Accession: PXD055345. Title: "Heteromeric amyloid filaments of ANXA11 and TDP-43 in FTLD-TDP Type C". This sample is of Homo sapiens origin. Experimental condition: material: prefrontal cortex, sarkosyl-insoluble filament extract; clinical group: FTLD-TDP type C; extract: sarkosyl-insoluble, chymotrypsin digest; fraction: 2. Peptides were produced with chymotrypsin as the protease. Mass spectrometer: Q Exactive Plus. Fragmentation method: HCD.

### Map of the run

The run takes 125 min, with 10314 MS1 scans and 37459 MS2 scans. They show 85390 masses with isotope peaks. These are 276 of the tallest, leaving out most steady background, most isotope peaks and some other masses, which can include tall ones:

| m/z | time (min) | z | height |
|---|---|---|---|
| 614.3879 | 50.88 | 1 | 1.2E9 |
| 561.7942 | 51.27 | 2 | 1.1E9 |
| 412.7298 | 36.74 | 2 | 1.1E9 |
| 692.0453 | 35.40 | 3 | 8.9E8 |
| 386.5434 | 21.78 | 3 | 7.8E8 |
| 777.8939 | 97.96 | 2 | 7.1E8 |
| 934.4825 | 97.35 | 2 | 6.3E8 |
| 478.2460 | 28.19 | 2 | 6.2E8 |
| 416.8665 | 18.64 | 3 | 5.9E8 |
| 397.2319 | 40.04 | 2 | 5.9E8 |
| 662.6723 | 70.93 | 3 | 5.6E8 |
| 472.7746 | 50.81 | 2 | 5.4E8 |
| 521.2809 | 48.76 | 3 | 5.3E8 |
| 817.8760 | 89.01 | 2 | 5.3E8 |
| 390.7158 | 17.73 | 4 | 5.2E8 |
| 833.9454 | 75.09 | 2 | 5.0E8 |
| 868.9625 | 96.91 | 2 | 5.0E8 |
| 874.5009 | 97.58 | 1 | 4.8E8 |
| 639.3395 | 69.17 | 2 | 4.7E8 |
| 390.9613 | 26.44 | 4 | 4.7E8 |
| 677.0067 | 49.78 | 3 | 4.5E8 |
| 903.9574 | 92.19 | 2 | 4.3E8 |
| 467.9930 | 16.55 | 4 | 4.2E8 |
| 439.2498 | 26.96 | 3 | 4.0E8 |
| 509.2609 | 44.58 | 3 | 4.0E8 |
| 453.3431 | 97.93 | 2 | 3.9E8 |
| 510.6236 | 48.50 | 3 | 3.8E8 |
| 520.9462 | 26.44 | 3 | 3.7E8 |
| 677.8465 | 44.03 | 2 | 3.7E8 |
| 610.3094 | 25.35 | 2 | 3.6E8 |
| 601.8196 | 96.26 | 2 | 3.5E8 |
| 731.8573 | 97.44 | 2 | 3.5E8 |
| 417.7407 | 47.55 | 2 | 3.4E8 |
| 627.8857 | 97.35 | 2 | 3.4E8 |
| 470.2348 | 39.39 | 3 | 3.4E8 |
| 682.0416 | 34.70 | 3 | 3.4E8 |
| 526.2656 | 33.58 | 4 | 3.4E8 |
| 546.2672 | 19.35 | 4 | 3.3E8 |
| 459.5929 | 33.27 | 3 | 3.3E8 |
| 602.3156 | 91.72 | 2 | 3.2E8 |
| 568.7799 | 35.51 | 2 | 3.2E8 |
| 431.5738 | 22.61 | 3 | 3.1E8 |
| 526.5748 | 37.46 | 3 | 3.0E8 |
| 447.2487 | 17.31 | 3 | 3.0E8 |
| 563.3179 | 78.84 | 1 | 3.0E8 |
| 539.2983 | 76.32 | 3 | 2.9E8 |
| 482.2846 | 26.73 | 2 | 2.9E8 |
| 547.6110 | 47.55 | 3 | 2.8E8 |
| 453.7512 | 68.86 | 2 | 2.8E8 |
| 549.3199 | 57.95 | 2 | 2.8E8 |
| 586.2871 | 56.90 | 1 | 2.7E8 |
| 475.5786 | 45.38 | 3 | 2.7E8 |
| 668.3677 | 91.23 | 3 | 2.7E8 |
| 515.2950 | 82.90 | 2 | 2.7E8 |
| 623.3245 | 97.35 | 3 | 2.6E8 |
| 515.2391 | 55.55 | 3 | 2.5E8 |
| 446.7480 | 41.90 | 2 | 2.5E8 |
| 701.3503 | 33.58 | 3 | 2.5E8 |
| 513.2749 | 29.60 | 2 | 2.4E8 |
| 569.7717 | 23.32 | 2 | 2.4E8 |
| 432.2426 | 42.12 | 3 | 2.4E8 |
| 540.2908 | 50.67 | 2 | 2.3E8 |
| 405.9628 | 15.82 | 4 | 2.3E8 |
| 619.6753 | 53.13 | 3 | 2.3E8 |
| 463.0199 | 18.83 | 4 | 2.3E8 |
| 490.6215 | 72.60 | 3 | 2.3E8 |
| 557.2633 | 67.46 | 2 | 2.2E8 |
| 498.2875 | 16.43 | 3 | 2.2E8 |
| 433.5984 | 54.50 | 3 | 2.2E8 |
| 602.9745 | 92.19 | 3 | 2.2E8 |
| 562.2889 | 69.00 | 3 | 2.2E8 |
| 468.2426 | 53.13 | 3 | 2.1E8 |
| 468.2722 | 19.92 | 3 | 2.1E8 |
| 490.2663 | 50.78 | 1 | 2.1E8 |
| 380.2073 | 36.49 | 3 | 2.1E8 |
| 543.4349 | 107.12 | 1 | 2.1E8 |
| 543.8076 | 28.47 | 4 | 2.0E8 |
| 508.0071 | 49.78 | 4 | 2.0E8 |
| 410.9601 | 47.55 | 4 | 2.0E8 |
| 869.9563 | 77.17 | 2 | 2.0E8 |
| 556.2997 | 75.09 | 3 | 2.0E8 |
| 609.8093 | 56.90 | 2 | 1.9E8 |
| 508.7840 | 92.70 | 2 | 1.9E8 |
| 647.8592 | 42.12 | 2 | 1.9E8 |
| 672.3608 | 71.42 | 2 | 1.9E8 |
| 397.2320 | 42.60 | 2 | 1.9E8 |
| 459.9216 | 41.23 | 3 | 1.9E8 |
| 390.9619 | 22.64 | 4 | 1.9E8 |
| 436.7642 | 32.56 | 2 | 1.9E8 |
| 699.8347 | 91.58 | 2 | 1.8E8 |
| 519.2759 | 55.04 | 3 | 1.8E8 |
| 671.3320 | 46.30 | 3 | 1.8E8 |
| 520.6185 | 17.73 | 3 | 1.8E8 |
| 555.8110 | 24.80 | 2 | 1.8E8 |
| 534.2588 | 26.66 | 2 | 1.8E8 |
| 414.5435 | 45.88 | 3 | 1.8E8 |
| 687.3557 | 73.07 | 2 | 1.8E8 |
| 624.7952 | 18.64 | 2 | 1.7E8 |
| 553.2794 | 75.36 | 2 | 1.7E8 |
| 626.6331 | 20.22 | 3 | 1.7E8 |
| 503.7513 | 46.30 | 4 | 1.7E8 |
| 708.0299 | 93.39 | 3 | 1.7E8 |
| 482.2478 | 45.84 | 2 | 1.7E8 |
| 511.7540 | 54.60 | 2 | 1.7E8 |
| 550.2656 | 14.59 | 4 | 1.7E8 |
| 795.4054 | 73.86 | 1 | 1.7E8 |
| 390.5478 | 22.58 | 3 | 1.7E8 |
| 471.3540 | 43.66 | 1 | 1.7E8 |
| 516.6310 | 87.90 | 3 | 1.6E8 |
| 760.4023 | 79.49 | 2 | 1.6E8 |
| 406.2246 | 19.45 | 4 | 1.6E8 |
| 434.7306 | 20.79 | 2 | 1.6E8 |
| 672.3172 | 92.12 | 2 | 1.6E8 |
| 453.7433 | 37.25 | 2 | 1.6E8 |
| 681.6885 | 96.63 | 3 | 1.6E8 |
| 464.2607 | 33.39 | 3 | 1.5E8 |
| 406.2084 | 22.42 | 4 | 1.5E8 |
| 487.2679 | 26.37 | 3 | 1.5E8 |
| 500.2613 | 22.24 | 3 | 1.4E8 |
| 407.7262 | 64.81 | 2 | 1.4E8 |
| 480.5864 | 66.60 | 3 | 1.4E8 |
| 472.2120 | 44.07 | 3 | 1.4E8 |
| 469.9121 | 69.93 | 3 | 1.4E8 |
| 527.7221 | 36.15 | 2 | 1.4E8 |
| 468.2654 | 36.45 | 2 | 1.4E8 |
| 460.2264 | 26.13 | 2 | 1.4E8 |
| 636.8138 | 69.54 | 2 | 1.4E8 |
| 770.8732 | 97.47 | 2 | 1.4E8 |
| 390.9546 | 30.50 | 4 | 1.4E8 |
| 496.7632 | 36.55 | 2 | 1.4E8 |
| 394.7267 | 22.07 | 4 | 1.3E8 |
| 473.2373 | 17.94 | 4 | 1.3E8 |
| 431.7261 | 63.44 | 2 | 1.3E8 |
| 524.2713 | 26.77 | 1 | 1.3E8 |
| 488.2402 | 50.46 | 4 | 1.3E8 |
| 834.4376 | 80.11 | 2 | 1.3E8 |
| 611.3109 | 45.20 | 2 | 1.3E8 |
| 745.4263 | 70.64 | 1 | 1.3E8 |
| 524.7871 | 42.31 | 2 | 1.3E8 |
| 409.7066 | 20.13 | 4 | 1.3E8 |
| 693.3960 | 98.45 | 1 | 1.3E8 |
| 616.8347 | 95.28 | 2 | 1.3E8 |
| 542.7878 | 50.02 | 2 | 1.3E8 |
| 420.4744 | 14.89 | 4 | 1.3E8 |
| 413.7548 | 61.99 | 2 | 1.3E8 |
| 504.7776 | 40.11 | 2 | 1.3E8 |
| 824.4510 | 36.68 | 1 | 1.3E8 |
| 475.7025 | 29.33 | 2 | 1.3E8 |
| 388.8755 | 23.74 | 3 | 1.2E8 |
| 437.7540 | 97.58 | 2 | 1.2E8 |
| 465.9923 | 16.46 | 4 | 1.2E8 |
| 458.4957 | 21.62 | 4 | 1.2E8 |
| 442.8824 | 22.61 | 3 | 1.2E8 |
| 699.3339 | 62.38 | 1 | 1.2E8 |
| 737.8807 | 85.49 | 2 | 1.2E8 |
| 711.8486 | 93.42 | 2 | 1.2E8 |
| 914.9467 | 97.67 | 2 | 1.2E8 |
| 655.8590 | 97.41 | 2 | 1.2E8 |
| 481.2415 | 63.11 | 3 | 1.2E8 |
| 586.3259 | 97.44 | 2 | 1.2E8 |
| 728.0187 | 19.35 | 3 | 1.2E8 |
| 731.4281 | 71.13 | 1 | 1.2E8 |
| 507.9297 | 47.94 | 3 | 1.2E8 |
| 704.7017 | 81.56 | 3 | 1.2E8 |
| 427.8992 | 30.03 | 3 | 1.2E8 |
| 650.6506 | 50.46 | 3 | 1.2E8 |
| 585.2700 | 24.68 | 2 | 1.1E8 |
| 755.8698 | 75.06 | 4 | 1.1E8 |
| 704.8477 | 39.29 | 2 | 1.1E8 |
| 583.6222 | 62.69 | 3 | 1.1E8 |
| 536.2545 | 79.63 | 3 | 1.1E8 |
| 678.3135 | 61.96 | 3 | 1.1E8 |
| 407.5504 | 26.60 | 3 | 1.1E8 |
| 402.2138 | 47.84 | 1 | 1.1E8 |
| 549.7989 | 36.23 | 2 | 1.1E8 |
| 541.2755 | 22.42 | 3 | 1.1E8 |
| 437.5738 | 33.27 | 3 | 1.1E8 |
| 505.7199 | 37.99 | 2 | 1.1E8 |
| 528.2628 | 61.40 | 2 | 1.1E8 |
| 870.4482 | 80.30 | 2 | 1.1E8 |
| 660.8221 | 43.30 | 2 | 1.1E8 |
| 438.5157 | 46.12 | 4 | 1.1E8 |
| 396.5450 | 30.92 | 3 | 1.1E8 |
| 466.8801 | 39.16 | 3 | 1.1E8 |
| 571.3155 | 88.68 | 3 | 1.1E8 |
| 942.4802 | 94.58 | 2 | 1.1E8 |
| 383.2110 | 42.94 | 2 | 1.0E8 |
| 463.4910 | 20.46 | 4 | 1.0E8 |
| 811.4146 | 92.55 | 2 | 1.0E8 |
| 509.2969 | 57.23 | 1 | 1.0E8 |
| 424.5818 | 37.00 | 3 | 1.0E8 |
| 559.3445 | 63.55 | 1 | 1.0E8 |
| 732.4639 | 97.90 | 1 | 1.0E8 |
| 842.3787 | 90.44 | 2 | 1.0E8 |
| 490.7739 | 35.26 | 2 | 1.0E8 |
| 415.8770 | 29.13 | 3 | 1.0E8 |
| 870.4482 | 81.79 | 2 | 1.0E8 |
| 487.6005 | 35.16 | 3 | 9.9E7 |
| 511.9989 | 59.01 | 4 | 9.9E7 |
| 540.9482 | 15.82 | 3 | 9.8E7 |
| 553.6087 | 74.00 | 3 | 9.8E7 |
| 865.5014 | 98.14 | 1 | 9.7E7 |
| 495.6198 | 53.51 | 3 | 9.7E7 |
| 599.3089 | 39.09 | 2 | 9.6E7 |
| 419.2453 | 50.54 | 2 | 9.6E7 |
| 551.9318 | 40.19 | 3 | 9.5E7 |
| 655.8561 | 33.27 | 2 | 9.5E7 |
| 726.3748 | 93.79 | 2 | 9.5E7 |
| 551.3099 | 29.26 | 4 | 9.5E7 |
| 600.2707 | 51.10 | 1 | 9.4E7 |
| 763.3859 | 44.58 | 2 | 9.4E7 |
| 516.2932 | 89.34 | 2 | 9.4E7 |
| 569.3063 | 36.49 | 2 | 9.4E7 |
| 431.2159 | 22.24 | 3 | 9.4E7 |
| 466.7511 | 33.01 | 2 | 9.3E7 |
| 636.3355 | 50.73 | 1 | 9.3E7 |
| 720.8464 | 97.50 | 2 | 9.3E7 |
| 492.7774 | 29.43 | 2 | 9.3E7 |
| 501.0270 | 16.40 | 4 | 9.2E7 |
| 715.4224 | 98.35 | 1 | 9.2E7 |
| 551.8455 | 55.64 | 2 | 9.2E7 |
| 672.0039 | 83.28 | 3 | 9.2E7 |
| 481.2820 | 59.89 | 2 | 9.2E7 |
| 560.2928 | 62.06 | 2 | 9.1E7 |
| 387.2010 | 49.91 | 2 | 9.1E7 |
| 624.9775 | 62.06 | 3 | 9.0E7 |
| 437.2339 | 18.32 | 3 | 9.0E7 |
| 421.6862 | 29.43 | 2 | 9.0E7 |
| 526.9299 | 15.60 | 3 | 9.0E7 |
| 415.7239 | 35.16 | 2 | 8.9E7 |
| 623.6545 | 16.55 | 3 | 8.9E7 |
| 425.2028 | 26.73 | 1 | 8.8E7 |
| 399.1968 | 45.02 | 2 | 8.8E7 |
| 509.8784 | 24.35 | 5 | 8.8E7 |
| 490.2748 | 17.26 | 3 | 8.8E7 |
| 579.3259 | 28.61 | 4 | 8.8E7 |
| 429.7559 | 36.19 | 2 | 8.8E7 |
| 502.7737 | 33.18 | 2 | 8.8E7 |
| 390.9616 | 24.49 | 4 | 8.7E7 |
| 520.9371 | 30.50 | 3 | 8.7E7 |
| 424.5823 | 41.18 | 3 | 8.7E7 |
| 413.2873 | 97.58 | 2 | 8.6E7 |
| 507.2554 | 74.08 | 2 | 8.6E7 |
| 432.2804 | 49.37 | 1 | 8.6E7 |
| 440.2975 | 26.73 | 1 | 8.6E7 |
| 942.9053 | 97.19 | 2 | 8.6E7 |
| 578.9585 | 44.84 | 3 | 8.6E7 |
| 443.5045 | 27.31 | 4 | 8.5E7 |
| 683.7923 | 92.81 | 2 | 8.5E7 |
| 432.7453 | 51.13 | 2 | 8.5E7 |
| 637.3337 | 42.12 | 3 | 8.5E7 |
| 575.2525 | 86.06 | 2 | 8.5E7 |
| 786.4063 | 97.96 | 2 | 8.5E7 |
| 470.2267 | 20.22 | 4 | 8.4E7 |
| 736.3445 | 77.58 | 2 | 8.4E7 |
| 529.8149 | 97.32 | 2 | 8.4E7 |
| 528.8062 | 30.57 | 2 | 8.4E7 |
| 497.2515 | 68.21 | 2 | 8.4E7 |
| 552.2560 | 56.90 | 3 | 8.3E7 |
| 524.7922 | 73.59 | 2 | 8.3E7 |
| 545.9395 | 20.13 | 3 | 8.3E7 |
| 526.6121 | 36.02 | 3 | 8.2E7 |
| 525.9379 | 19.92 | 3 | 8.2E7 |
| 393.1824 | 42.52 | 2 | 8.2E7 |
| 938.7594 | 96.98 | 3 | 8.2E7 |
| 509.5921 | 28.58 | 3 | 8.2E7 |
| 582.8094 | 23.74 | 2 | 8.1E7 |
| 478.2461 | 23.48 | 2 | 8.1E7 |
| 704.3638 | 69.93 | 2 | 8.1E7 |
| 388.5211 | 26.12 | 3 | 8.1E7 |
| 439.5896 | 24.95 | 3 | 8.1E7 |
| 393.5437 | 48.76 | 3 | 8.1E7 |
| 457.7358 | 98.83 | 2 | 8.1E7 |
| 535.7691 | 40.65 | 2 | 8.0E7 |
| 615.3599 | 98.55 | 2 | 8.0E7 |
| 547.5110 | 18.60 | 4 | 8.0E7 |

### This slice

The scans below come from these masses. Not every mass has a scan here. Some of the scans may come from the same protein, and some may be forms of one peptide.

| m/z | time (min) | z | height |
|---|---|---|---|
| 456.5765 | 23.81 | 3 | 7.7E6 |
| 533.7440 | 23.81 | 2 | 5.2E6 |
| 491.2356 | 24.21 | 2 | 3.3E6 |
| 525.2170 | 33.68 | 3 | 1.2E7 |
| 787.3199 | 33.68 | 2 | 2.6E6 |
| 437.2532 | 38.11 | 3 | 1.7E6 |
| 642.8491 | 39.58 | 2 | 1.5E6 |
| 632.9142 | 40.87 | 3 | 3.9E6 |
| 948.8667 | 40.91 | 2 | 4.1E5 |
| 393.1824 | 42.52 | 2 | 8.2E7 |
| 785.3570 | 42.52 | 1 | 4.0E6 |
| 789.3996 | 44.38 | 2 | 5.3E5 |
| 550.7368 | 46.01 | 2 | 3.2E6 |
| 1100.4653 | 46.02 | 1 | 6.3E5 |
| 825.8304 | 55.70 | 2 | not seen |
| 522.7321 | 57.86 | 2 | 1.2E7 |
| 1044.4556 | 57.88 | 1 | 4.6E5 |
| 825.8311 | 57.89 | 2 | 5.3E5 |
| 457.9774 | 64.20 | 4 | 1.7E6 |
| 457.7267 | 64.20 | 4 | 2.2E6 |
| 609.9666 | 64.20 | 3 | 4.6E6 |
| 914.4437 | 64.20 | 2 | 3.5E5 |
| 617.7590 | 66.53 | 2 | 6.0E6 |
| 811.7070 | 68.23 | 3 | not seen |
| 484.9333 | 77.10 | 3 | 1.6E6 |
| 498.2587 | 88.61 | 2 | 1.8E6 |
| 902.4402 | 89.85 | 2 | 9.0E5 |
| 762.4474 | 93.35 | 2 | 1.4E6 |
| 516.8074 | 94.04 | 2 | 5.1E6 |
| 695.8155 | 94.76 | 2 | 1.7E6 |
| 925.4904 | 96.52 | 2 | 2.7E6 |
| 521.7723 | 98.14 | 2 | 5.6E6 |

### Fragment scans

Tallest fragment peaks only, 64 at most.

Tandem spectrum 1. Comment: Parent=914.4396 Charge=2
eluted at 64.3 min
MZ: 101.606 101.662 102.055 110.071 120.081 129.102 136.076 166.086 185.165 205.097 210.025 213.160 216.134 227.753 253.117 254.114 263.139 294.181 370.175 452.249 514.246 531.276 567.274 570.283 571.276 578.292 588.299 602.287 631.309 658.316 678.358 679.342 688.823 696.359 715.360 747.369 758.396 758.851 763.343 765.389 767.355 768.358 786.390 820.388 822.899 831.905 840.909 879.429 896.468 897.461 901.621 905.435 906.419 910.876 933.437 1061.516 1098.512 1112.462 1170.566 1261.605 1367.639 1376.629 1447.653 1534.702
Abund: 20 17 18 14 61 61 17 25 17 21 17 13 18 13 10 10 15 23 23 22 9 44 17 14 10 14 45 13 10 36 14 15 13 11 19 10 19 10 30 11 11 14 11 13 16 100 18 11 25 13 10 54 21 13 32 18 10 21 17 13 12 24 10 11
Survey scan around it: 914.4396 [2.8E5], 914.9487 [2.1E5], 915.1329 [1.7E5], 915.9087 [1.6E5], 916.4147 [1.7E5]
ID: RGLSEDFQKAEDASKF
Posterior probability: 90%
Could also be: none close
Source protein: Neurochondrin (NCDN, Q9UBB6)
What each peak is: 831.905 is b15++, 120.081 is imm(F), 905.435 is precursor-H2O++, 531.276 is b9++, 658.316 is b6, 933.437 is b8, 166.086 is y1, 1376.629 is b12, 294.181 is y2, 452.249 is y4, 216.134 is SK internal, 102.055 is imm(E), 1170.566 is y10, 567.274 is y5, 822.899 is b15-H2O++, 688.823 is b12++, 1261.605 is b11, 767.355 is y7, 1534.702 is b14, 1447.653 is b13, 631.309 is b11++, 758.851 is b14-H2O++

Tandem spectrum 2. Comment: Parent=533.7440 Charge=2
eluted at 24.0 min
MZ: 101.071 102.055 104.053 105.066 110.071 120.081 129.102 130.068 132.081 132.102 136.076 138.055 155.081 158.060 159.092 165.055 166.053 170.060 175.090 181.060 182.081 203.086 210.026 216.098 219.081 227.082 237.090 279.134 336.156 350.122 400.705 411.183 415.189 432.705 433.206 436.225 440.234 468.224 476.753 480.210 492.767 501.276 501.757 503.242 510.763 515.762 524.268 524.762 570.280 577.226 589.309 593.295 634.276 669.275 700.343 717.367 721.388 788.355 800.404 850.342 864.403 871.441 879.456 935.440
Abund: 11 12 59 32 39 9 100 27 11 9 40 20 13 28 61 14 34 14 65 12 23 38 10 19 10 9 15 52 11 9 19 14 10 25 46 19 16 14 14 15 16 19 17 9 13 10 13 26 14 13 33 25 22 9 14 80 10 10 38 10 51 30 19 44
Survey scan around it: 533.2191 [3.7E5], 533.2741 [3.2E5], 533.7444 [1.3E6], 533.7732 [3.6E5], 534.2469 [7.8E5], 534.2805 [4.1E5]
ID: MAM[Oxidation]QRPGPY
Posterior probability: 99%
Could also be: none close
Source protein: Heterogeneous nuclear ribonucleoprotein H (HNRNPH1, P31943) (or a close relative)
What each peak is: 717.367 is y6, 175.090 is a2, 104.053 is imm(M), 279.134 is y2, 864.403 is y7, 433.206 is y4, 935.440 is y8, 136.076 is imm(Y), 203.086 is b2, 800.404 is y7-CH4SO, 589.309 is y5, 871.441 is y8-CH4SO, 432.705 is y7++, 182.081 is y1, 634.276 is b5, 400.705 is y7-CH4SO++, 436.225 is y8-CH4SO++, 700.343 is y6-NH3, 468.224 is y8++, 570.280 is b5-CH4SO, 155.081 is PG internal, 336.156 is y3, 101.071 is imm(Q), 219.081 is AM[Oxidation] internal, 788.355 is b7, 350.122 is b3, 503.242 is AM[Oxidation]QR internal

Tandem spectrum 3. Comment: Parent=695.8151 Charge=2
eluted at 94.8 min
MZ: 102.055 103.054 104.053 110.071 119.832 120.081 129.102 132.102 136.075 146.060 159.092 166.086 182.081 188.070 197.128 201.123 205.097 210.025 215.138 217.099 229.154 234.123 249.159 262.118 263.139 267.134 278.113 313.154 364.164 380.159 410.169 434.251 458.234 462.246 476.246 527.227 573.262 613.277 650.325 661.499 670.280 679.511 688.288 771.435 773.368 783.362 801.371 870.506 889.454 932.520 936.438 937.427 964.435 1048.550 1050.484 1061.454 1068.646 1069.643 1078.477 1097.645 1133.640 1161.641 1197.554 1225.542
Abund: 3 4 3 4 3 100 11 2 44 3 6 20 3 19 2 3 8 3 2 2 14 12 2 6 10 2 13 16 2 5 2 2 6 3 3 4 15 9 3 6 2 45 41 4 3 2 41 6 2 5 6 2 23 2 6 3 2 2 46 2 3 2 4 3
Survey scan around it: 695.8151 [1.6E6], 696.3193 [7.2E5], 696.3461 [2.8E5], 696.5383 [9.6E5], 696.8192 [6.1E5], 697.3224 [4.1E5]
ID: RATEN[Deamidated]DIYNFF
Posterior probability: 99%
Could also be: none close
Source protein: Heterogeneous nuclear ribonucleoprotein H (HNRNPH1, P31943) (or a close relative)
What each peak is: 120.081 is imm(F), 1078.477 is b9, 136.075 is imm(Y), 801.371 is b7, 688.288 is b6, 964.435 is b8, 166.086 is y1, 313.154 is y2, 573.262 is b5, 278.113 is YN internal, 234.123 is NF-CO internal, 613.277 is b10++, 936.438 is a8, 458.234 is b4, 1050.484 is a9, 262.118 is NF internal, 1197.554 is a10, 1061.454 is b9-NH3, 1225.542 is b10, 102.055 is imm(E), 783.362 is b7-H2O, 670.280 is b6-H2O, 410.169 is y3-NH3

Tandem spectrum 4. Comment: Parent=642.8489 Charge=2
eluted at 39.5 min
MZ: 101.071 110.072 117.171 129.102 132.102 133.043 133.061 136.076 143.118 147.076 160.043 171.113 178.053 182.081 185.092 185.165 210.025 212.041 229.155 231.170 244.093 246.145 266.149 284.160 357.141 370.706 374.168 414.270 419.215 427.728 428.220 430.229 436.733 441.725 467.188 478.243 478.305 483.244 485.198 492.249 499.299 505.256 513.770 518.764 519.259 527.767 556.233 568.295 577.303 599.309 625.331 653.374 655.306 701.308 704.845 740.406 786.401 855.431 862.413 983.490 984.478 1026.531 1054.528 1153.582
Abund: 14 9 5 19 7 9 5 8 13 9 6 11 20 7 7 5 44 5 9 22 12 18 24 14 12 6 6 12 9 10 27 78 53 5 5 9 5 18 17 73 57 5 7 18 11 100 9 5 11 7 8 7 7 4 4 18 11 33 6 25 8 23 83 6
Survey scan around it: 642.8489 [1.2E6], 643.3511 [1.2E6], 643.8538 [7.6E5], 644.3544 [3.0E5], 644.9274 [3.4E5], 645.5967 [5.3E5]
ID: VARATPGSDQAVL
Posterior probability: 99%
Could also be: none close
Source protein: Neurochondrin (NCDN, Q9UBB6)
What each peak is: 527.767 is b11++, 1054.528 is b11, 492.249 is b10++, 499.299 is b5, 855.431 is b9, 428.220 is b9++, 983.490 is b10, 1026.531 is a11, 231.170 is y2, 518.764 is b11-H2O++, 483.244 is b10-H2O++, 740.406 is b8, 485.198 is PGSDQ internal, 101.071 is imm(Q), 143.118 is a2, 244.093 is DQ internal, 357.141 is PGSD internal, 519.259 is b11-NH3++, 171.113 is b2, 577.303 is b12++, 786.401 is y8, 556.233 is PGSDQA internal, 419.215 is b9-H2O++, 653.374 is b7, 132.102 is y1, 370.706 is b8++, 568.295 is b12-H2O++

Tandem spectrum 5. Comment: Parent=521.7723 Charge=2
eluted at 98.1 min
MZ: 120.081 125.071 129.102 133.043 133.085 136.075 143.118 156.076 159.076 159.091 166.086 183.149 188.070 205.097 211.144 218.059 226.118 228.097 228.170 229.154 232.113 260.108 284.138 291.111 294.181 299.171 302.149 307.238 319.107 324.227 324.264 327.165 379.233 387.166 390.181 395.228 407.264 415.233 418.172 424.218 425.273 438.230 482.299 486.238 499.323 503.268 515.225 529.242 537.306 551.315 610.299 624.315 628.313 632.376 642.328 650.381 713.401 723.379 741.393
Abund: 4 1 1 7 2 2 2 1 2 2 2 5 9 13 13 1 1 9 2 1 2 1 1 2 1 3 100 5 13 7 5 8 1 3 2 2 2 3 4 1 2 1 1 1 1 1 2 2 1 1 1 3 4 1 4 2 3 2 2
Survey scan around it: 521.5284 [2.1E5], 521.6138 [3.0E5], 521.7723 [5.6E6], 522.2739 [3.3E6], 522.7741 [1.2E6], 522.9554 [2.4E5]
ID: TGC[Carbamidomethyl]VPLLPW
Posterior probability: 99%
Could also be: none close
Source protein: Neurochondrin (NCDN, Q9UBB6)
What each peak is: 302.149 is y2, 205.097 is y1, 319.107 is b3, 211.144 is PL internal, 133.043 is imm(C(cam)), 324.227 is PLL internal, 183.149 is PL-CO internal, 628.313 is b6, 418.172 is b4, 713.401 is a7, 415.233 is y3, 159.091 is imm(W), 159.076 is b2, 723.379 is b7-H2O, 390.181 is a4, 741.393 is b7, 291.111 is a3, 515.225 is b5, 232.113 is C[Carbamidomethyl]V-CO internal, 284.138 is y2-H2O, 610.299 is b6-H2O, 218.059 is GC[Carbamidomethyl] internal, 260.108 is C[Carbamidomethyl]V internal

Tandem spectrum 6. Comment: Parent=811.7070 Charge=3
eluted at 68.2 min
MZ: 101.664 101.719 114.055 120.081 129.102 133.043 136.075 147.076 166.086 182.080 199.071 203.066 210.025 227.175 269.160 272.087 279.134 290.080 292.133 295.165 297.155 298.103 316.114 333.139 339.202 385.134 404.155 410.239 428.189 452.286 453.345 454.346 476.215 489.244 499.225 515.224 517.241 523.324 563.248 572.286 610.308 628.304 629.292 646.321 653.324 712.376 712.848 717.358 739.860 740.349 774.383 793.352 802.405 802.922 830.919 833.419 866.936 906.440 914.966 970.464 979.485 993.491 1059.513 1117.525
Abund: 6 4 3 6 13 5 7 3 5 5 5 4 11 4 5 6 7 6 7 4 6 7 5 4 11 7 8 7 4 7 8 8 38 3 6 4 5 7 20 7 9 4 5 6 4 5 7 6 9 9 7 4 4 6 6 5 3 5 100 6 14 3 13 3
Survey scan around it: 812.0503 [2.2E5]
ID: [Acetyl]-ASDC[Carbamidomethyl]EPALNQAEGRNPTLERY
Posterior probability: 90%
Could also be: none close
Source protein: Neurochondrin (NCDN, Q9UBB6)
What each peak is: 914.966 is y16++, 979.485 is y17++, 1059.513 is y18++, 298.103 is b3-H2O, 774.383 is y13++, 136.075 is imm(Y), 830.919 is y14++, 717.358 is y12++, 133.043 is imm(C(cam)), 182.080 is y1, 316.114 is b3, 653.324 is y11++, 114.055 is b1, 1117.525 is b20-H2O++

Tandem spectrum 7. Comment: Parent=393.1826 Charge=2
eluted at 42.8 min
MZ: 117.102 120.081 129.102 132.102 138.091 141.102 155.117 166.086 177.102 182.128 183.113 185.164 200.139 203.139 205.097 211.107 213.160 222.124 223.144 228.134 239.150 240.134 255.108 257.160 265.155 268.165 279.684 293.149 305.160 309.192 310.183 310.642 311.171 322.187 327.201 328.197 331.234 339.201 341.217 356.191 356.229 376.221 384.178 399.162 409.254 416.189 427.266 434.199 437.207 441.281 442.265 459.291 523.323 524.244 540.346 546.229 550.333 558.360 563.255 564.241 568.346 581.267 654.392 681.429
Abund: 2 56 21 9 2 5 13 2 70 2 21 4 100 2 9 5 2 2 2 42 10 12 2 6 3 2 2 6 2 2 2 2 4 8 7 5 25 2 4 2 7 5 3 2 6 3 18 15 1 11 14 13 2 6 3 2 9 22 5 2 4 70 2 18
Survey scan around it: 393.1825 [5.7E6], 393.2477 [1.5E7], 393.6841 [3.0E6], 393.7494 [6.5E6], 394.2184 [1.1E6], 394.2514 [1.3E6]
ID: GFGSDRF
Posterior probability: 90%
Could also be: none close
Source protein: Heterogeneous nuclear ribonucleoprotein H (HNRNPH1, P31943) (or a close relative)
What each peak is: 177.102 is a2, 581.267 is y5, 120.081 is imm(F), 205.097 is b2, 322.187 is y2, 524.244 is y4, 563.255 is y5-H2O, 416.189 is GSDR internal, 384.178 is precursor-H2O++, 564.241 is y5-NH3, 305.160 is y2-NH3, 310.642 is b6++, 166.086 is y1

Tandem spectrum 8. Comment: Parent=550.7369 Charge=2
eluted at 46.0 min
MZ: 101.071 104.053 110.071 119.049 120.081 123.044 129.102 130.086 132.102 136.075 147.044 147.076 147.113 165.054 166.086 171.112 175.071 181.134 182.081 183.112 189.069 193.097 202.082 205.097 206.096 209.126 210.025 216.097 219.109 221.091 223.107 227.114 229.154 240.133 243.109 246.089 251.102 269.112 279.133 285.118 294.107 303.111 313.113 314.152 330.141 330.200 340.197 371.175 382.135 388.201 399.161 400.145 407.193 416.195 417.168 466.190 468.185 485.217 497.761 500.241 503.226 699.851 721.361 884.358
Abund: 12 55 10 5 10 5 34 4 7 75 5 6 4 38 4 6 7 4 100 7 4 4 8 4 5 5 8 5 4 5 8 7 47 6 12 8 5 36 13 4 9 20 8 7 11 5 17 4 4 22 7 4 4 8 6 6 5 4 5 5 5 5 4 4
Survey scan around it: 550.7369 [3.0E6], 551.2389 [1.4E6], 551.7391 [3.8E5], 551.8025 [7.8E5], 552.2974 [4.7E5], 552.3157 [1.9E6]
ID: GGMGLSNQSSY
Posterior probability: 99%
Could also be: none close
Source protein: Heterogeneous nuclear ribonucleoprotein H (HNRNPH1, P31943) (or a close relative)
What each peak is: 182.081 is y1, 136.075 is imm(Y), 104.053 is imm(M), 269.112 is y2, 388.201 is a5, 303.111 is b4, 101.071 is imm(Q), 243.109 is NQ internal, 330.141 is SNQ internal, 416.195 is b5, 246.089 is b3, 202.082 is SN internal, 175.071 is SS internal, 466.190 is y4-H2O, 417.168 is SNQS internal, 147.076 is SS-CO internal, 171.112 is GL internal, 216.097 is QS internal, 503.226 is b6, 251.102 is y2-H2O, 189.069 is GM internal, 485.217 is b6-H2O

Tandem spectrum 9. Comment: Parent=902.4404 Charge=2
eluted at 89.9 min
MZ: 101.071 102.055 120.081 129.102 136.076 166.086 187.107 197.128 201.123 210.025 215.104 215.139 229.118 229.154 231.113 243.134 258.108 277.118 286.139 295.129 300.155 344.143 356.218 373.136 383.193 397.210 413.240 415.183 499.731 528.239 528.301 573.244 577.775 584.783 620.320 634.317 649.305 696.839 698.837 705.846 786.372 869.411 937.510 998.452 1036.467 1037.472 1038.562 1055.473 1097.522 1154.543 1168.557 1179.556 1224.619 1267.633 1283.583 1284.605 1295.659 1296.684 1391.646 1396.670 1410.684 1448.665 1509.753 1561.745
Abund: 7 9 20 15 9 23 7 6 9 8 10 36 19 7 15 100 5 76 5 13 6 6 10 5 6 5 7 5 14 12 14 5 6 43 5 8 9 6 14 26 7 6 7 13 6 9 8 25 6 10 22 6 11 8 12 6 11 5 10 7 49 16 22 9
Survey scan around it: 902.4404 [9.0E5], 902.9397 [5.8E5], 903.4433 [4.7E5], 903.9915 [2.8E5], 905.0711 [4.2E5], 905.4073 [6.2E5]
ID: IEIGPDGRVTGEADVEF
Posterior probability: 99%
Could also be: none close
Source protein: Heterogeneous nuclear ribonucleoprotein H (HNRNPH1, P31943) (or a close relative)
What each peak is: 243.134 is b2, 277.118 is y2-H2O, 1410.684 is b14, 215.139 is a2, 705.846 is b14++, 166.086 is y1, 1509.753 is b15, 120.081 is imm(F), 229.118 is VE internal, 1448.665 is y14, 295.129 is y2, 1224.619 is b12, 1295.659 is b13, 1391.646 is y13, 215.104 is DV internal, 356.218 is b3, 102.055 is imm(E), 201.123 is VT internal, 1561.745 is y15, 1038.562 is b10, 187.107 is DV-CO internal, 937.510 is b9, 413.240 is b4, 344.143 is DVE internal, 1179.556 is y11, 696.839 is b14-H2O++, 300.155 is EIG internal, 383.193 is IGPD internal, 258.108 is GEA internal, 415.183 is EADV internal, 373.136 is GEAD internal, 286.139 is ADV internal, 397.210 is EIGP internal

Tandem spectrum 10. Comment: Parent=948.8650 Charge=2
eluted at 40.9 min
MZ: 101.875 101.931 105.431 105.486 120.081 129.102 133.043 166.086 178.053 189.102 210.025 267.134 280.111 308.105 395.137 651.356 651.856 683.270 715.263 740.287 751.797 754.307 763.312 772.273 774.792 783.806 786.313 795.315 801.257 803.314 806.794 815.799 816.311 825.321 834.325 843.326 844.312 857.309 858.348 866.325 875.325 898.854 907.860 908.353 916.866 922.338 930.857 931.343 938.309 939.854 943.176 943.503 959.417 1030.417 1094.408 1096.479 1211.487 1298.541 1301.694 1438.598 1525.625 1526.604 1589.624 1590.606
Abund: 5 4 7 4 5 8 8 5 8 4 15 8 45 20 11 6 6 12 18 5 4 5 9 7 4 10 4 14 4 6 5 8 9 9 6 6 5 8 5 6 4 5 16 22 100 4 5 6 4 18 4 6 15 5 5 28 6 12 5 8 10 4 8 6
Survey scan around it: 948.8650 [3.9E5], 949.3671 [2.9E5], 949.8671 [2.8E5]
ID: C[Carbamidomethyl]FSGM[Oxidation]SDHRYGDGGSTF
Posterior probability: 99%
Could also be: none close
Source protein: Heterogeneous nuclear ribonucleoprotein H (HNRNPH1, P31943)
What each peak is: 916.866 is precursor-CH4SO++, 280.111 is a2, 1096.479 is y10, 308.105 is b2, 939.854 is precursor-H2O++, 715.263 is b12++, 959.417 is y9, 795.315 is y15++, 1298.541 is y12, 395.137 is b3, 1525.625 is y15-CH4SO, 763.312 is y15-CH4SO++, 815.799 is b15++, 857.309 is b16-H2O++, 1438.598 is y14-CH4SO, 267.134 is y2, 133.043 is a1, 1589.624 is y15, 866.325 is b16++, 803.314 is y8, 120.081 is imm(F), 806.794 is b15-H2O++, 1030.417 is b9-CH4SO, 1094.408 is b9, 166.086 is y1, 751.797 is y14++, 938.309 is b8, 786.313 is y15-H2O++, 801.257 is b7

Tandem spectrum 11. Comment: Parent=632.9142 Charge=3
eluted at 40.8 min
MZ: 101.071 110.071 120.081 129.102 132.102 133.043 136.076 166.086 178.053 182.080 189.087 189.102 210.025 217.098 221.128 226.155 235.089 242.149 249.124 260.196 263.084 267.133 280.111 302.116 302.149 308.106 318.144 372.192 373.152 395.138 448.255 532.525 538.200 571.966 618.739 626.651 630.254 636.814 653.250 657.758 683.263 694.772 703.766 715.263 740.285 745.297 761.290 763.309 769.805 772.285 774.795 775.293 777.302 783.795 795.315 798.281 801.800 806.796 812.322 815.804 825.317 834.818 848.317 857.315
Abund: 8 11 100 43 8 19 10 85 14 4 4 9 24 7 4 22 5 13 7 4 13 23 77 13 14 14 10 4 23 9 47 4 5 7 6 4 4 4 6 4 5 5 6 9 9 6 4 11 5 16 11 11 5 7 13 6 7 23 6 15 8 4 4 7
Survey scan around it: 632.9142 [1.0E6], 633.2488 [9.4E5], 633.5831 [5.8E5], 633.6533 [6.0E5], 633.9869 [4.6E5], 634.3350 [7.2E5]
Same neutral mass as scan 10, in a different charge state and at about the same time. Recurring here: that scan's b2, b3, b12++, b15++, y1, y2 and y15++.
ID: C[Carbamidomethyl]FSGM[Oxidation]SDHRYGDGGSTF
Posterior probability: 90%
Could also be: none close
Source protein: Heterogeneous nuclear ribonucleoprotein H (HNRNPH1, P31943)
What each peak is: 120.081 is imm(F), 166.086 is y1, 280.111 is a2, 806.796 is b15-H2O++, 267.133 is y2, 133.043 is a1, 772.285 is b14++, 815.804 is b15++, 308.106 is b2, 795.315 is y15++, 110.071 is imm(H), 136.076 is imm(Y), 715.263 is b12++, 395.138 is b3, 857.315 is b16-H2O++, 249.124 is y2-H2O, 657.758 is b11++, 189.087 is ST internal

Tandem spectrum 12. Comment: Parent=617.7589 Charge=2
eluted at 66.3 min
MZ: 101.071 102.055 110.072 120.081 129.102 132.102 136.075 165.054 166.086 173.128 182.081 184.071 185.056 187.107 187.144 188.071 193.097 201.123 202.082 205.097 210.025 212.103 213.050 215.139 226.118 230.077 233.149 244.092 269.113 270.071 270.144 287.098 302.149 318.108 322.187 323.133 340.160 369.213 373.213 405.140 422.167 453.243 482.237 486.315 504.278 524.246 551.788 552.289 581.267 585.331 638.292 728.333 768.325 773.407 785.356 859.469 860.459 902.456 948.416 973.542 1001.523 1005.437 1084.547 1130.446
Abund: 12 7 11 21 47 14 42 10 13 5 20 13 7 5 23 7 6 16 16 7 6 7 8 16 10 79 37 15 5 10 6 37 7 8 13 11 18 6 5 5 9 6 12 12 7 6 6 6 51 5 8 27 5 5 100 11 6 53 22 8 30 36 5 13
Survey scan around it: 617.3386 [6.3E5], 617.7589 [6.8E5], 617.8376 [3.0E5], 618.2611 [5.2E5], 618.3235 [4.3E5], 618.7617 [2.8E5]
Against scan 7, the neutral mass is about 449.15 Da heavier. Shared peaks include scan 7's y1, y2, y4 and y5.
ID: NDGYGFGSDRF
Posterior probability: 99%
Could also be: none close
Source protein: Heterogeneous nuclear ribonucleoprotein H (HNRNPH1, P31943) (or a close relative)
What each peak is: 785.356 is y7, 230.077 is b2, 581.267 is y5, 136.075 is imm(Y), 287.098 is b3, 1005.437 is y9, 728.333 is y6, 948.416 is y8, 120.081 is imm(F), 202.082 is a2, 166.086 is y1, 322.187 is y2, 270.071 is b3-NH3, 213.050 is b2-NH3, 205.097 is GF internal, 524.246 is y4, 768.325 is y7-NH3

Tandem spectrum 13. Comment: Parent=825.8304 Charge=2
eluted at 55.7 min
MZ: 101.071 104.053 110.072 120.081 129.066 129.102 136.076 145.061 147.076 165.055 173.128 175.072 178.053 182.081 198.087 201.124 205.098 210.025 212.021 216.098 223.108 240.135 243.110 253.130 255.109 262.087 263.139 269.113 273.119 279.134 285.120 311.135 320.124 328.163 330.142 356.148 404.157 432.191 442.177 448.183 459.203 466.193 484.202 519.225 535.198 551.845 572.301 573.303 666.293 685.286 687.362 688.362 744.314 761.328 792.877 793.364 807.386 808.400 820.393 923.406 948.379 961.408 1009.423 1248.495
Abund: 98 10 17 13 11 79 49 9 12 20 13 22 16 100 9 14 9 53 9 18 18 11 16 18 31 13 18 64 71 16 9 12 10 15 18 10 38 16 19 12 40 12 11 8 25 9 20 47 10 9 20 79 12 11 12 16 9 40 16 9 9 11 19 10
ID: GSQMMGGM[Oxidation]GLSNQSSY
Posterior probability: 95%
Could also be: none close
Source protein: Heterogeneous nuclear ribonucleoprotein H (HNRNPH1, P31943) (or a close relative)
What each peak is: 182.081 is y1, 101.071 is imm(Q), 273.119 is b3, 269.113 is y2, 136.076 is imm(Y), 404.157 is b4, 255.109 is b3-H2O, 535.198 is b5, 330.142 is SNQ internal, 262.087 is GGM[Oxidation] internal, 466.193 is y4-H2O, 484.202 is y4, 104.053 is imm(M), 356.148 is y3, 948.379 is b10-H2O, 685.286 is y6, 145.061 is b2

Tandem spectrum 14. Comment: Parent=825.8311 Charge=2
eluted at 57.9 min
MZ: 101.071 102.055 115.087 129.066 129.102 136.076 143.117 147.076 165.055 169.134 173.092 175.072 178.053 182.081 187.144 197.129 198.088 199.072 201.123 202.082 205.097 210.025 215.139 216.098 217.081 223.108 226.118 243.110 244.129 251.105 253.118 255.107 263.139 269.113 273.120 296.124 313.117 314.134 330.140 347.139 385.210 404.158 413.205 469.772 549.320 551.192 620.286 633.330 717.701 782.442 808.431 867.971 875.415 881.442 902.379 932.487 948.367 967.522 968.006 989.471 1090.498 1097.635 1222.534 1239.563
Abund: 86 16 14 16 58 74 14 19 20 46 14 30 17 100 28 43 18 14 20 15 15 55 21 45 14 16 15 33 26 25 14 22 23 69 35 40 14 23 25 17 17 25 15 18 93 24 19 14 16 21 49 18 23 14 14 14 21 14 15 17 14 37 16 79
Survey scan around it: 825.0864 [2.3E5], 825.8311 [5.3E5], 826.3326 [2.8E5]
The same precursor as scan 13, but 2 min later. A modification may sit on another residue here, which would move the fragments between the two sites. Recurring here: scan 13's b3, b4, y1 and y2.
ID: GSQMM[Oxidation]GGMGLSNQSSY
Posterior probability: 75%
Could also be: GSQMMGGM[Oxidation]GLSNQSSY - 10%
Too few site-determining ions to place the modification firmly.
Source protein: Heterogeneous nuclear ribonucleoprotein H (HNRNPH1, P31943) (or a close relative)
What each peak is, taking the likeliest candidate: 182.081 is y1, 101.071 is imm(Q), 136.076 is imm(Y), 269.113 is y2, 273.120 is b3, 251.105 is y2-H2O, 404.158 is b4, 330.140 is SNQ internal, 551.192 is b5, 255.107 is b3-H2O, 948.367 is b10-H2O, 347.139 is SQM internal

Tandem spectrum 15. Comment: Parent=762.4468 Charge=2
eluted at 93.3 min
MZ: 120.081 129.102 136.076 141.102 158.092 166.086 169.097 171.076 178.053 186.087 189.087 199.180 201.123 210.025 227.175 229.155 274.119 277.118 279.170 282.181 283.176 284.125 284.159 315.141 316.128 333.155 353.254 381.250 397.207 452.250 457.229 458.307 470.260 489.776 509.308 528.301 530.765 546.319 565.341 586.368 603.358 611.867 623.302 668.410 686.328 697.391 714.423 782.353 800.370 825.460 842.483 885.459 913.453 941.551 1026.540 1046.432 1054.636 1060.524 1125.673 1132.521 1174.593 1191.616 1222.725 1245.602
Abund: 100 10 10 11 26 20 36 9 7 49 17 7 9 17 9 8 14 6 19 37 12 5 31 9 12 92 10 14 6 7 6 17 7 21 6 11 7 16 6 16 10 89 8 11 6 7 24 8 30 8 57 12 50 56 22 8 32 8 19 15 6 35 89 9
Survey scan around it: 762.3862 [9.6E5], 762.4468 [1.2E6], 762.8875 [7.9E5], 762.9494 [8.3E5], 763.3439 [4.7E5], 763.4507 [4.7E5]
ID: TSLPALVQQQGRLL
Posterior probability: 99%
Could also be: none close
Source protein: Neurochondrin (NCDN, Q9UBB6)
What each peak is: 1222.725 is y11, 611.867 is y11++, 842.483 is y7, 941.551 is y8, 282.181 is LPA internal, 1054.636 is y9, 284.159 is b3-H2O, 714.423 is y6, 1125.673 is y10, 189.087 is b2, 458.307 is y4, 586.368 is y5, 381.250 is PALV internal, 668.410 is y12++, 603.358 is y11-NH3++, 171.076 is b2-H2O, 227.175 is y2-H2O, 825.460 is y7-NH3, 470.260 is b5, 452.250 is b5-H2O, 697.391 is y6-NH3, 509.308 is PALVQ internal

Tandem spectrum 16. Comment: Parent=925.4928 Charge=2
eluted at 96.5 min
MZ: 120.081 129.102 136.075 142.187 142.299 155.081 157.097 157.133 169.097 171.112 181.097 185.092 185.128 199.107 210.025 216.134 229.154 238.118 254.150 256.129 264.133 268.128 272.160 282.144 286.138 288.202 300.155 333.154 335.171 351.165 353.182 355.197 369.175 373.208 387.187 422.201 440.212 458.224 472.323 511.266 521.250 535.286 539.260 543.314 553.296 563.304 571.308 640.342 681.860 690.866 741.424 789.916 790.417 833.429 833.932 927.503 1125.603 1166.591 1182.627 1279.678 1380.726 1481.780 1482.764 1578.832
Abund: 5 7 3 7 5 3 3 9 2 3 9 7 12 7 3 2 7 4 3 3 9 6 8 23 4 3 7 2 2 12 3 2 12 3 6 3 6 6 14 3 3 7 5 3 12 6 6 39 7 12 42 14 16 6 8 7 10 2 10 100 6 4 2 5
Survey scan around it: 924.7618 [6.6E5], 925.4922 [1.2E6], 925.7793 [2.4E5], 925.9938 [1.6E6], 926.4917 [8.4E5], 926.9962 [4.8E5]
ID: AISPTTPGPTWPGDALRL
Posterior probability: 99%
Could also be: none close
Source protein: Neurochondrin (NCDN, Q9UBB6)
What each peak is: 1279.678 is y12, 741.424 is y7, 640.342 is y12++, 282.144 is PTT-H2O internal, 790.417 is y15++ M+1, 472.323 is y4, 789.916 is y15++, 690.866 is y13++, 185.128 is b2, 553.296 is b6-H2O, 1182.627 is y11, 1125.603 is y10, 157.133 is a2, 181.097 is PT-H2O internal, 833.932 is y16++ M+1, 272.160 is b3, 681.860 is y13-H2O++, 300.155 is PTT internal, 185.092 is SP internal, 927.503 is y8, 199.107 is PT internal, 571.308 is b6, 268.128 is SPT-H2O internal, 387.187 is SPTT internal, 563.304 is y10++, 833.429 is y16++, 1380.726 is y13, 539.260 is PGPTW internal, 1578.832 is y15, 238.118 is TPG-H2O internal, 1481.780 is y14, 286.138 is SPT internal, 171.112 is PT-CO internal, 353.182 is TPGP internal, 288.202 is y2, 256.129 is TPG internal, 543.314 is a6, 157.097 is SP-CO internal, 254.150 is b3-H2O, 155.081 is PG internal

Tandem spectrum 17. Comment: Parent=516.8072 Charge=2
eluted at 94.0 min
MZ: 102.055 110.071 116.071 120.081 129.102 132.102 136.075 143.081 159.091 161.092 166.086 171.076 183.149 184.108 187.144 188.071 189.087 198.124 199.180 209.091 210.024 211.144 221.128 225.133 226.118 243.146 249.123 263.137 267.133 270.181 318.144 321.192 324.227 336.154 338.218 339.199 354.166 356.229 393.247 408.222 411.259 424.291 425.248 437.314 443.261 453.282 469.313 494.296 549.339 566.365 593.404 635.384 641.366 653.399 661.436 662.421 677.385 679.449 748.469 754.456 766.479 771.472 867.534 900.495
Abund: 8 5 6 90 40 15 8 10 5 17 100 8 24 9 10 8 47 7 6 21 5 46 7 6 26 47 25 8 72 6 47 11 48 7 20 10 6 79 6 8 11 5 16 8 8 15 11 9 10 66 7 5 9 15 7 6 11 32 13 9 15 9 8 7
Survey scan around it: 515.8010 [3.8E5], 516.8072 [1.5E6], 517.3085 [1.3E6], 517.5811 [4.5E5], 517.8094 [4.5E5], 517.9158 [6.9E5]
ID: NKIPILSTF
Posterior probability: 99%
Could also be: none close
Source protein: Neurochondrin (NCDN, Q9UBB6)
What each peak is: 166.086 is y1, 120.081 is imm(F), 356.229 is b3, 267.133 is y2, 566.365 is b5, 324.227 is IPI internal, 243.146 is b2, 189.087 is ST internal, 211.144 is IP internal, 679.449 is b6, 226.118 is b2-NH3, 249.123 is y2-H2O, 183.149 is IP-CO internal, 338.218 is b3-H2O, 161.092 is ST-CO internal, 766.479 is b7, 453.282 is b4, 748.469 is b7-H2O, 677.385 is y6, 411.259 is PILS internal, 549.339 is b5-NH3, 339.199 is b3-NH3, 437.314 is IPIL internal, 171.076 is ST-H2O internal, 867.534 is b8, 661.436 is b6-H2O, 336.154 is y3-H2O, 354.166 is y3, 225.133 is b2-H2O, 662.421 is b6-NH3

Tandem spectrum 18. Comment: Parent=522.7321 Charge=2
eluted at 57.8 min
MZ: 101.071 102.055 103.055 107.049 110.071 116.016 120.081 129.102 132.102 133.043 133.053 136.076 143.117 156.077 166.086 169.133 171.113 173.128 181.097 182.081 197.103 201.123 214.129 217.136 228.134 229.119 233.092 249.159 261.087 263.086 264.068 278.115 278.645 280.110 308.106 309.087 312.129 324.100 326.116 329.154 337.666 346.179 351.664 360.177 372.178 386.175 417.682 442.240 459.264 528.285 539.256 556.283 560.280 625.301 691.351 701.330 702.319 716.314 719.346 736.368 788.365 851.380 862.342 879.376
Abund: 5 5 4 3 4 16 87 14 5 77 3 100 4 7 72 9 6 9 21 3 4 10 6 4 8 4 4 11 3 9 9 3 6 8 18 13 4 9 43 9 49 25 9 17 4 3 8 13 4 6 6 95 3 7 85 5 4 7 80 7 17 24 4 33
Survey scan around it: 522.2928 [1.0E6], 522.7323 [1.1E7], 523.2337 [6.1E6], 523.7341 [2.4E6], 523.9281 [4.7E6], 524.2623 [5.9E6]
ID: GRDLNYC[Carbamidomethyl]F
Posterior probability: 99%
Could also be: none close
Source protein: Heterogeneous nuclear ribonucleoprotein H (HNRNPH1, P31943) (or a close relative)
What each peak is: 136.076 is imm(Y), 556.283 is b5, 120.081 is imm(F), 691.351 is a6, 719.346 is b6, 133.043 is imm(C(cam)), 166.086 is y1, 326.116 is y2, 879.376 is b7, 851.380 is a7, 308.106 is y2-H2O, 360.177 is b6++, 442.240 is b4, 201.123 is DL-CO internal, 324.100 is YC[Carbamidomethyl] internal, 329.154 is b3, 351.664 is b6-NH3++, 228.134 is LN internal, 539.256 is b5-NH3, 528.285 is a5, 278.645 is b5++, 214.129 is b2, 701.330 is b6-H2O, 702.319 is b6-NH3, 197.103 is b2-NH3, 229.119 is DL internal, 862.342 is b7-NH3, 312.129 is b3-NH3, 278.115 is NY internal

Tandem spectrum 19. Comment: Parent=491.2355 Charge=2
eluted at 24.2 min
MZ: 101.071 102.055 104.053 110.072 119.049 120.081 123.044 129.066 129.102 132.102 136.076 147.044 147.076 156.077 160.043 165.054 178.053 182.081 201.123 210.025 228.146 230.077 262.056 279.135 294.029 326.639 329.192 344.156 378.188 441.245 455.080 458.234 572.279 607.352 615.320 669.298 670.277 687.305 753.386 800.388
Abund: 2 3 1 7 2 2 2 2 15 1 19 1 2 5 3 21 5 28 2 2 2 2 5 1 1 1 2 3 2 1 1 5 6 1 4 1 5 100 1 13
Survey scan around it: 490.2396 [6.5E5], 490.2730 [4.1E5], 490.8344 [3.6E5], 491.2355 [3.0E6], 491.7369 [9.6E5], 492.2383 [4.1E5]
ID: RATENDIY
Posterior probability: 99%
Could also be: none close
Source protein: Heterogeneous nuclear ribonucleoprotein H (HNRNPH1, P31943) (or a close relative)
What each peak is: 687.305 is b6, 182.081 is y1, 136.076 is imm(Y), 800.388 is b7, 572.279 is b5, 458.234 is b4, 670.277 is b6-NH3, 344.156 is b6++, 102.055 is imm(E), 329.192 is b3, 228.146 is b2, 230.077 is ND internal, 669.298 is b6-H2O

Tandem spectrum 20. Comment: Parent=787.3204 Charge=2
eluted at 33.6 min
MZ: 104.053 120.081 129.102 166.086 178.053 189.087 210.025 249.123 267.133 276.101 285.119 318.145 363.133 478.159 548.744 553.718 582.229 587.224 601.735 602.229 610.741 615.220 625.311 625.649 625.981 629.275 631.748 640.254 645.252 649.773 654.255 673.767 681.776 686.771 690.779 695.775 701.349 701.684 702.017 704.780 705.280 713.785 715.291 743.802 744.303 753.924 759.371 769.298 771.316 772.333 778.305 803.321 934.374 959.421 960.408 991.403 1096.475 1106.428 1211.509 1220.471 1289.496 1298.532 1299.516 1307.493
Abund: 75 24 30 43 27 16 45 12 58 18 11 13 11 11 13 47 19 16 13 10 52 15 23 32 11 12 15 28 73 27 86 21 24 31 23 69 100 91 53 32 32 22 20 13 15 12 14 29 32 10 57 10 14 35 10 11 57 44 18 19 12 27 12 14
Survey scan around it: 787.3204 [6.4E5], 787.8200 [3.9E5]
Against scan 10, the neutral mass is about 323.09 Da lighter. The peaks in common include scan 10's y1, y2, y8, y9, y10 and y12. Moved by the same mass, divided by the ion's charge: that scan's b7 to 478.159 (b5 here), b8 to 615.220 (b6 here), b9 to 771.316 (b7 here), b12++ to 553.718 (b10++ here), b15++ to 654.255 (b13++ here).
ID: SGMSDHRYGDGGSTF
Posterior probability: 99%
Could also be: none close
Source protein: Heterogeneous nuclear ribonucleoprotein H (HNRNPH1, P31943)
What each peak is: 654.255 is b13++, 104.053 is imm(M), 645.252 is b13-H2O++, 695.775 is b14-H2O++, 267.133 is y2, 1096.475 is y10, 610.741 is b12++, 553.718 is b10++, 1106.428 is b10, 166.086 is y1, 959.421 is y9, 705.280 is b14++ M+1, 771.316 is b7, 704.780 is b14++, 640.254 is y7, 649.773 is y12++, 1298.532 is y12, 120.081 is imm(F), 715.291 is y13++, 582.229 is b11++, 1220.471 is b12, 1211.509 is y11, 276.101 is b3, 587.224 is a6, 189.087 is ST internal, 615.220 is b6, 744.303 is y14++ M+1, 934.374 is b8, 1307.493 is b13, 548.744 is y10++, 743.802 is y14++, 601.735 is b12-H2O++, 1289.496 is b13-H2O, 249.123 is y2-H2O, 478.159 is b5, 991.403 is b9, 363.133 is b4, 803.321 is y8, 602.229 is b12-NH3++

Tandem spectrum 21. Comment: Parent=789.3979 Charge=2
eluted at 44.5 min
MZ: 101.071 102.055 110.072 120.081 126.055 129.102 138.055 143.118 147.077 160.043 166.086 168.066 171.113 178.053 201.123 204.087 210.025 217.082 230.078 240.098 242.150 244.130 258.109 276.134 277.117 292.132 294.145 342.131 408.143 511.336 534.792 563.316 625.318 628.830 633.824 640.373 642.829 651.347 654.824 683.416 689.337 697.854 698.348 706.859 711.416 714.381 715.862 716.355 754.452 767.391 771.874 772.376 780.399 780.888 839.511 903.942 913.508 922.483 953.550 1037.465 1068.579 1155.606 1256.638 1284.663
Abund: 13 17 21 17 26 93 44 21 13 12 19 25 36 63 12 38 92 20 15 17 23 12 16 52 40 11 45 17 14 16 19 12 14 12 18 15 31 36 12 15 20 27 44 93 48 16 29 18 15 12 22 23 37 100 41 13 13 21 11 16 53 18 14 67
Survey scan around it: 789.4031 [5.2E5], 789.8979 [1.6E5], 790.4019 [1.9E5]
ID: LGALREAKNDSEQF
Posterior probability: 99%
Could also be: none close
Source protein: Neurochondrin (NCDN, Q9UBB6)
What each peak is: 780.888 is precursor-NH3++, 706.859 is b13++, 1284.663 is b12, 1068.579 is b10, 276.134 is y2-H2O, 711.416 is b7, 294.145 is y2, 698.348 is b13-NH3++, 839.511 is b8, 277.117 is y2-NH3, 780.399 is precursor-H2O++, 171.113 is b2, 642.829 is b12++, 697.854 is b13-H2O++, 242.150 is b3, 143.118 is a2, 217.082 is SE internal, 534.792 is b10++, 166.086 is y1, 1155.606 is b11, 633.824 is b12-H2O++, 120.081 is imm(F), 240.098 is EQ-H2O internal, 102.055 is imm(E), 258.109 is EQ internal, 511.336 is b5, 230.078 is ND internal, 640.373 is b6, 683.416 is a7, 101.071 is imm(Q), 953.550 is b9

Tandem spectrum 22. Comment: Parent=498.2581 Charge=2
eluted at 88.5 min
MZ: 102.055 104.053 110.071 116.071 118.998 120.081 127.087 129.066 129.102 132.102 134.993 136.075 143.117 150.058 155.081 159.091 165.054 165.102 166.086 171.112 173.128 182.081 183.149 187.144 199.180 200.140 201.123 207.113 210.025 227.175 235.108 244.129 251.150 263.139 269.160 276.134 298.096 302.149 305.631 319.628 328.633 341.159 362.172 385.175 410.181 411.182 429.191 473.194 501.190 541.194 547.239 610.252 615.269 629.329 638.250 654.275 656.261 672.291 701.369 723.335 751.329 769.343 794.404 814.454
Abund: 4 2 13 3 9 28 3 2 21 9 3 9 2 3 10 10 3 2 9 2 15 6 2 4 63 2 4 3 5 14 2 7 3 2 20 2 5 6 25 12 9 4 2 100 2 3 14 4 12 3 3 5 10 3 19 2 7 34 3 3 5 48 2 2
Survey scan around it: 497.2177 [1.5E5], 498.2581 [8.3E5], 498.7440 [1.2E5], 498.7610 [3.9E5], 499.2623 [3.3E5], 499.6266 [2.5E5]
ID: LLPGWC[Carbamidomethyl]HL
Posterior probability: 98%
Could also be: none close
Source protein: Neurochondrin (NCDN, Q9UBB6)
What each peak is: 385.175 is y6++, 199.180 is a2, 769.343 is y6, 672.291 is y5, 269.160 is y2, 638.250 is PGWC[Carbamidomethyl]H internal, 227.175 is b2, 429.191 is y3, 110.071 is imm(H), 501.190 is PGWC[Carbamidomethyl] internal, 615.269 is y4, 159.091 is imm(W), 155.081 is PG internal, 132.102 is y1, 298.096 is C[Carbamidomethyl]H internal, 341.159 is PGW internal, 251.150 is y2-H2O, 127.087 is PG-CO internal, 541.194 is GWC[Carbamidomethyl]H internal, 411.182 is y3-H2O

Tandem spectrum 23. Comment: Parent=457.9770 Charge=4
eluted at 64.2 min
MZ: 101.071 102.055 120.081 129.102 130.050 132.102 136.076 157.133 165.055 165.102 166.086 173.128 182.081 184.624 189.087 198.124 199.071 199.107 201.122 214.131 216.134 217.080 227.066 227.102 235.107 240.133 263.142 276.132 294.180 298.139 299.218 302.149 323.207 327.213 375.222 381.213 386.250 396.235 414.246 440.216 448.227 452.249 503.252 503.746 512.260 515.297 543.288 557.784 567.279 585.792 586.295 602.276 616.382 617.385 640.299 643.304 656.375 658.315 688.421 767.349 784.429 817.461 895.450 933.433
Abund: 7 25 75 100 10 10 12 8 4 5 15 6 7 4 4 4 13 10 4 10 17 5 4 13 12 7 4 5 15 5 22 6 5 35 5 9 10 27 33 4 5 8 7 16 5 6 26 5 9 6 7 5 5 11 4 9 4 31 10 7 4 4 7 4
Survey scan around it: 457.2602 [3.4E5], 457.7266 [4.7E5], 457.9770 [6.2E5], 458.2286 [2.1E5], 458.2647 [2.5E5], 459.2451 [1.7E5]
ID: RGLSEDFQKAEDASKF isolated at M+1
Posterior probability: 99%
Could also be: none close
Source protein: Neurochondrin (NCDN, Q9UBB6)
What each peak is: 120.081 is imm(F), 327.213 is b3, 414.246 is b4, 658.315 is b6, 396.235 is b4-H2O, 543.288 is b5, 102.055 is imm(E), 299.218 is a3, 216.134 is SK internal, 503.746 is y9-NH3++, 294.180 is y2, 166.086 is y1, 199.071 is SE-H2O internal, 386.250 is a4, 214.131 is b2, 381.213 is y3, 567.279 is y5, 643.304 is y11++, 452.249 is y4, 895.450 is y8, 503.252 is y9-H2O++, 101.071 is imm(Q), 767.349 is y7, 586.295 is y10++ M+1, 585.792 is y10++, 173.128 is LS-CO internal, 448.227 is y8++, 276.132 is FQ internal, 557.784 is b10-H2O++, 512.260 is y9++, 217.080 is SE internal, 201.122 is LS internal, 189.087 is SE-CO internal, 263.142 is b5-H2O++, 198.124 is SK-H2O internal, 933.433 is b8, 640.299 is b6-H2O

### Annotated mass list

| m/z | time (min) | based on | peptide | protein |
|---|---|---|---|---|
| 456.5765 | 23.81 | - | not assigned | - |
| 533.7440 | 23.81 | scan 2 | MAM[Oxidation]QRPGPY | HNRNPH1 (or a close relative) |
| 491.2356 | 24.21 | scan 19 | RATENDIY | HNRNPH1 (or a close relative) |
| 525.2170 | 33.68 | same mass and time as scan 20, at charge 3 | SGMSDHRYGDGGSTF | HNRNPH1 |
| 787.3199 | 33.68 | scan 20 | SGMSDHRYGDGGSTF | HNRNPH1 |
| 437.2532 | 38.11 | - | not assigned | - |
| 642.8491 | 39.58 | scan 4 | VARATPGSDQAVL | NCDN |
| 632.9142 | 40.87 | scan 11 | C[Carbamidomethyl]FSGM[Oxidation]SDHRYGDGGSTF | HNRNPH1 |
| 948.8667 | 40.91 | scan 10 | C[Carbamidomethyl]FSGM[Oxidation]SDHRYGDGGSTF | HNRNPH1 |
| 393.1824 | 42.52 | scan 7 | GFGSDRF | HNRNPH1 (or a close relative) |
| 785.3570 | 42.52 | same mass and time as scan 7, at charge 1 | GFGSDRF | HNRNPH1 (or a close relative) |
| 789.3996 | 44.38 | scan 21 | LGALREAKNDSEQF | NCDN |
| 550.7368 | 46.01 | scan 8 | GGMGLSNQSSY | HNRNPH1 (or a close relative) |
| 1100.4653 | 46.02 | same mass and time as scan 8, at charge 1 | GGMGLSNQSSY | HNRNPH1 (or a close relative) |
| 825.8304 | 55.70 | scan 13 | GSQMMGGM[Oxidation]GLSNQSSY | HNRNPH1 (or a close relative) |
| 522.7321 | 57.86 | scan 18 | GRDLNYC[Carbamidomethyl]F | HNRNPH1 (or a close relative) |
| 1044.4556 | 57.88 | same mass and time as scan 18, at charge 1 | GRDLNYC[Carbamidomethyl]F | HNRNPH1 (or a close relative) |
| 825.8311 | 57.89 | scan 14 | GSQMM[Oxidation]GGMGLSNQSSY (site uncertain) | HNRNPH1 (or a close relative) |
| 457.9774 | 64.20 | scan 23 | RGLSEDFQKAEDASKF isolated at M+1 | NCDN |
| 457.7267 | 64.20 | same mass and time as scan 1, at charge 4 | RGLSEDFQKAEDASKF | NCDN |
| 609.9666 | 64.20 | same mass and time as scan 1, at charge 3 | RGLSEDFQKAEDASKF | NCDN |
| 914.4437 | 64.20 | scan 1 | RGLSEDFQKAEDASKF | NCDN |
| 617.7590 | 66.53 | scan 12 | NDGYGFGSDRF | HNRNPH1 (or a close relative) |
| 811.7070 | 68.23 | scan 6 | [Acetyl]-ASDC[Carbamidomethyl]EPALNQAEGRNPTLERY | NCDN |
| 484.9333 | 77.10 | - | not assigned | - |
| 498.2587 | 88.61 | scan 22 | LLPGWC[Carbamidomethyl]HL | NCDN |
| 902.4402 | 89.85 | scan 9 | IEIGPDGRVTGEADVEF | HNRNPH1 (or a close relative) |
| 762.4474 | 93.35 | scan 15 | TSLPALVQQQGRLL | NCDN |
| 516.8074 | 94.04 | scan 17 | NKIPILSTF | NCDN |
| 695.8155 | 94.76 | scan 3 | RATEN[Deamidated]DIYNFF | HNRNPH1 (or a close relative) |
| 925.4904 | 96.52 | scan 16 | AISPTTPGPTWPGDALRL | NCDN |
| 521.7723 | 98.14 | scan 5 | TGC[Carbamidomethyl]VPLLPW | NCDN |

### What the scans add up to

- Scans 1, 4, 5, 6, 15, 16, 17, 21, 22 and 23: 9 peptides of Neurochondrin (NCDN, Q9UBB6). These scans cover residues 19-53, 128-136, 223-238, 446-471, 551-564, 608-620 and 645-653 of its 729 residues.
- Scans 2, 3, 7, 8, 9, 10, 11, 12, 13, 14, 18, 19 and 20: 11 peptides of Heterogeneous nuclear ribonucleoprotein H (HNRNPH1, P31943). These scans cover residues 202-210, 250-283, 299-309, 319-335 and 393-408 of its 449 residues. 9 of the peptides could also come from a close relative.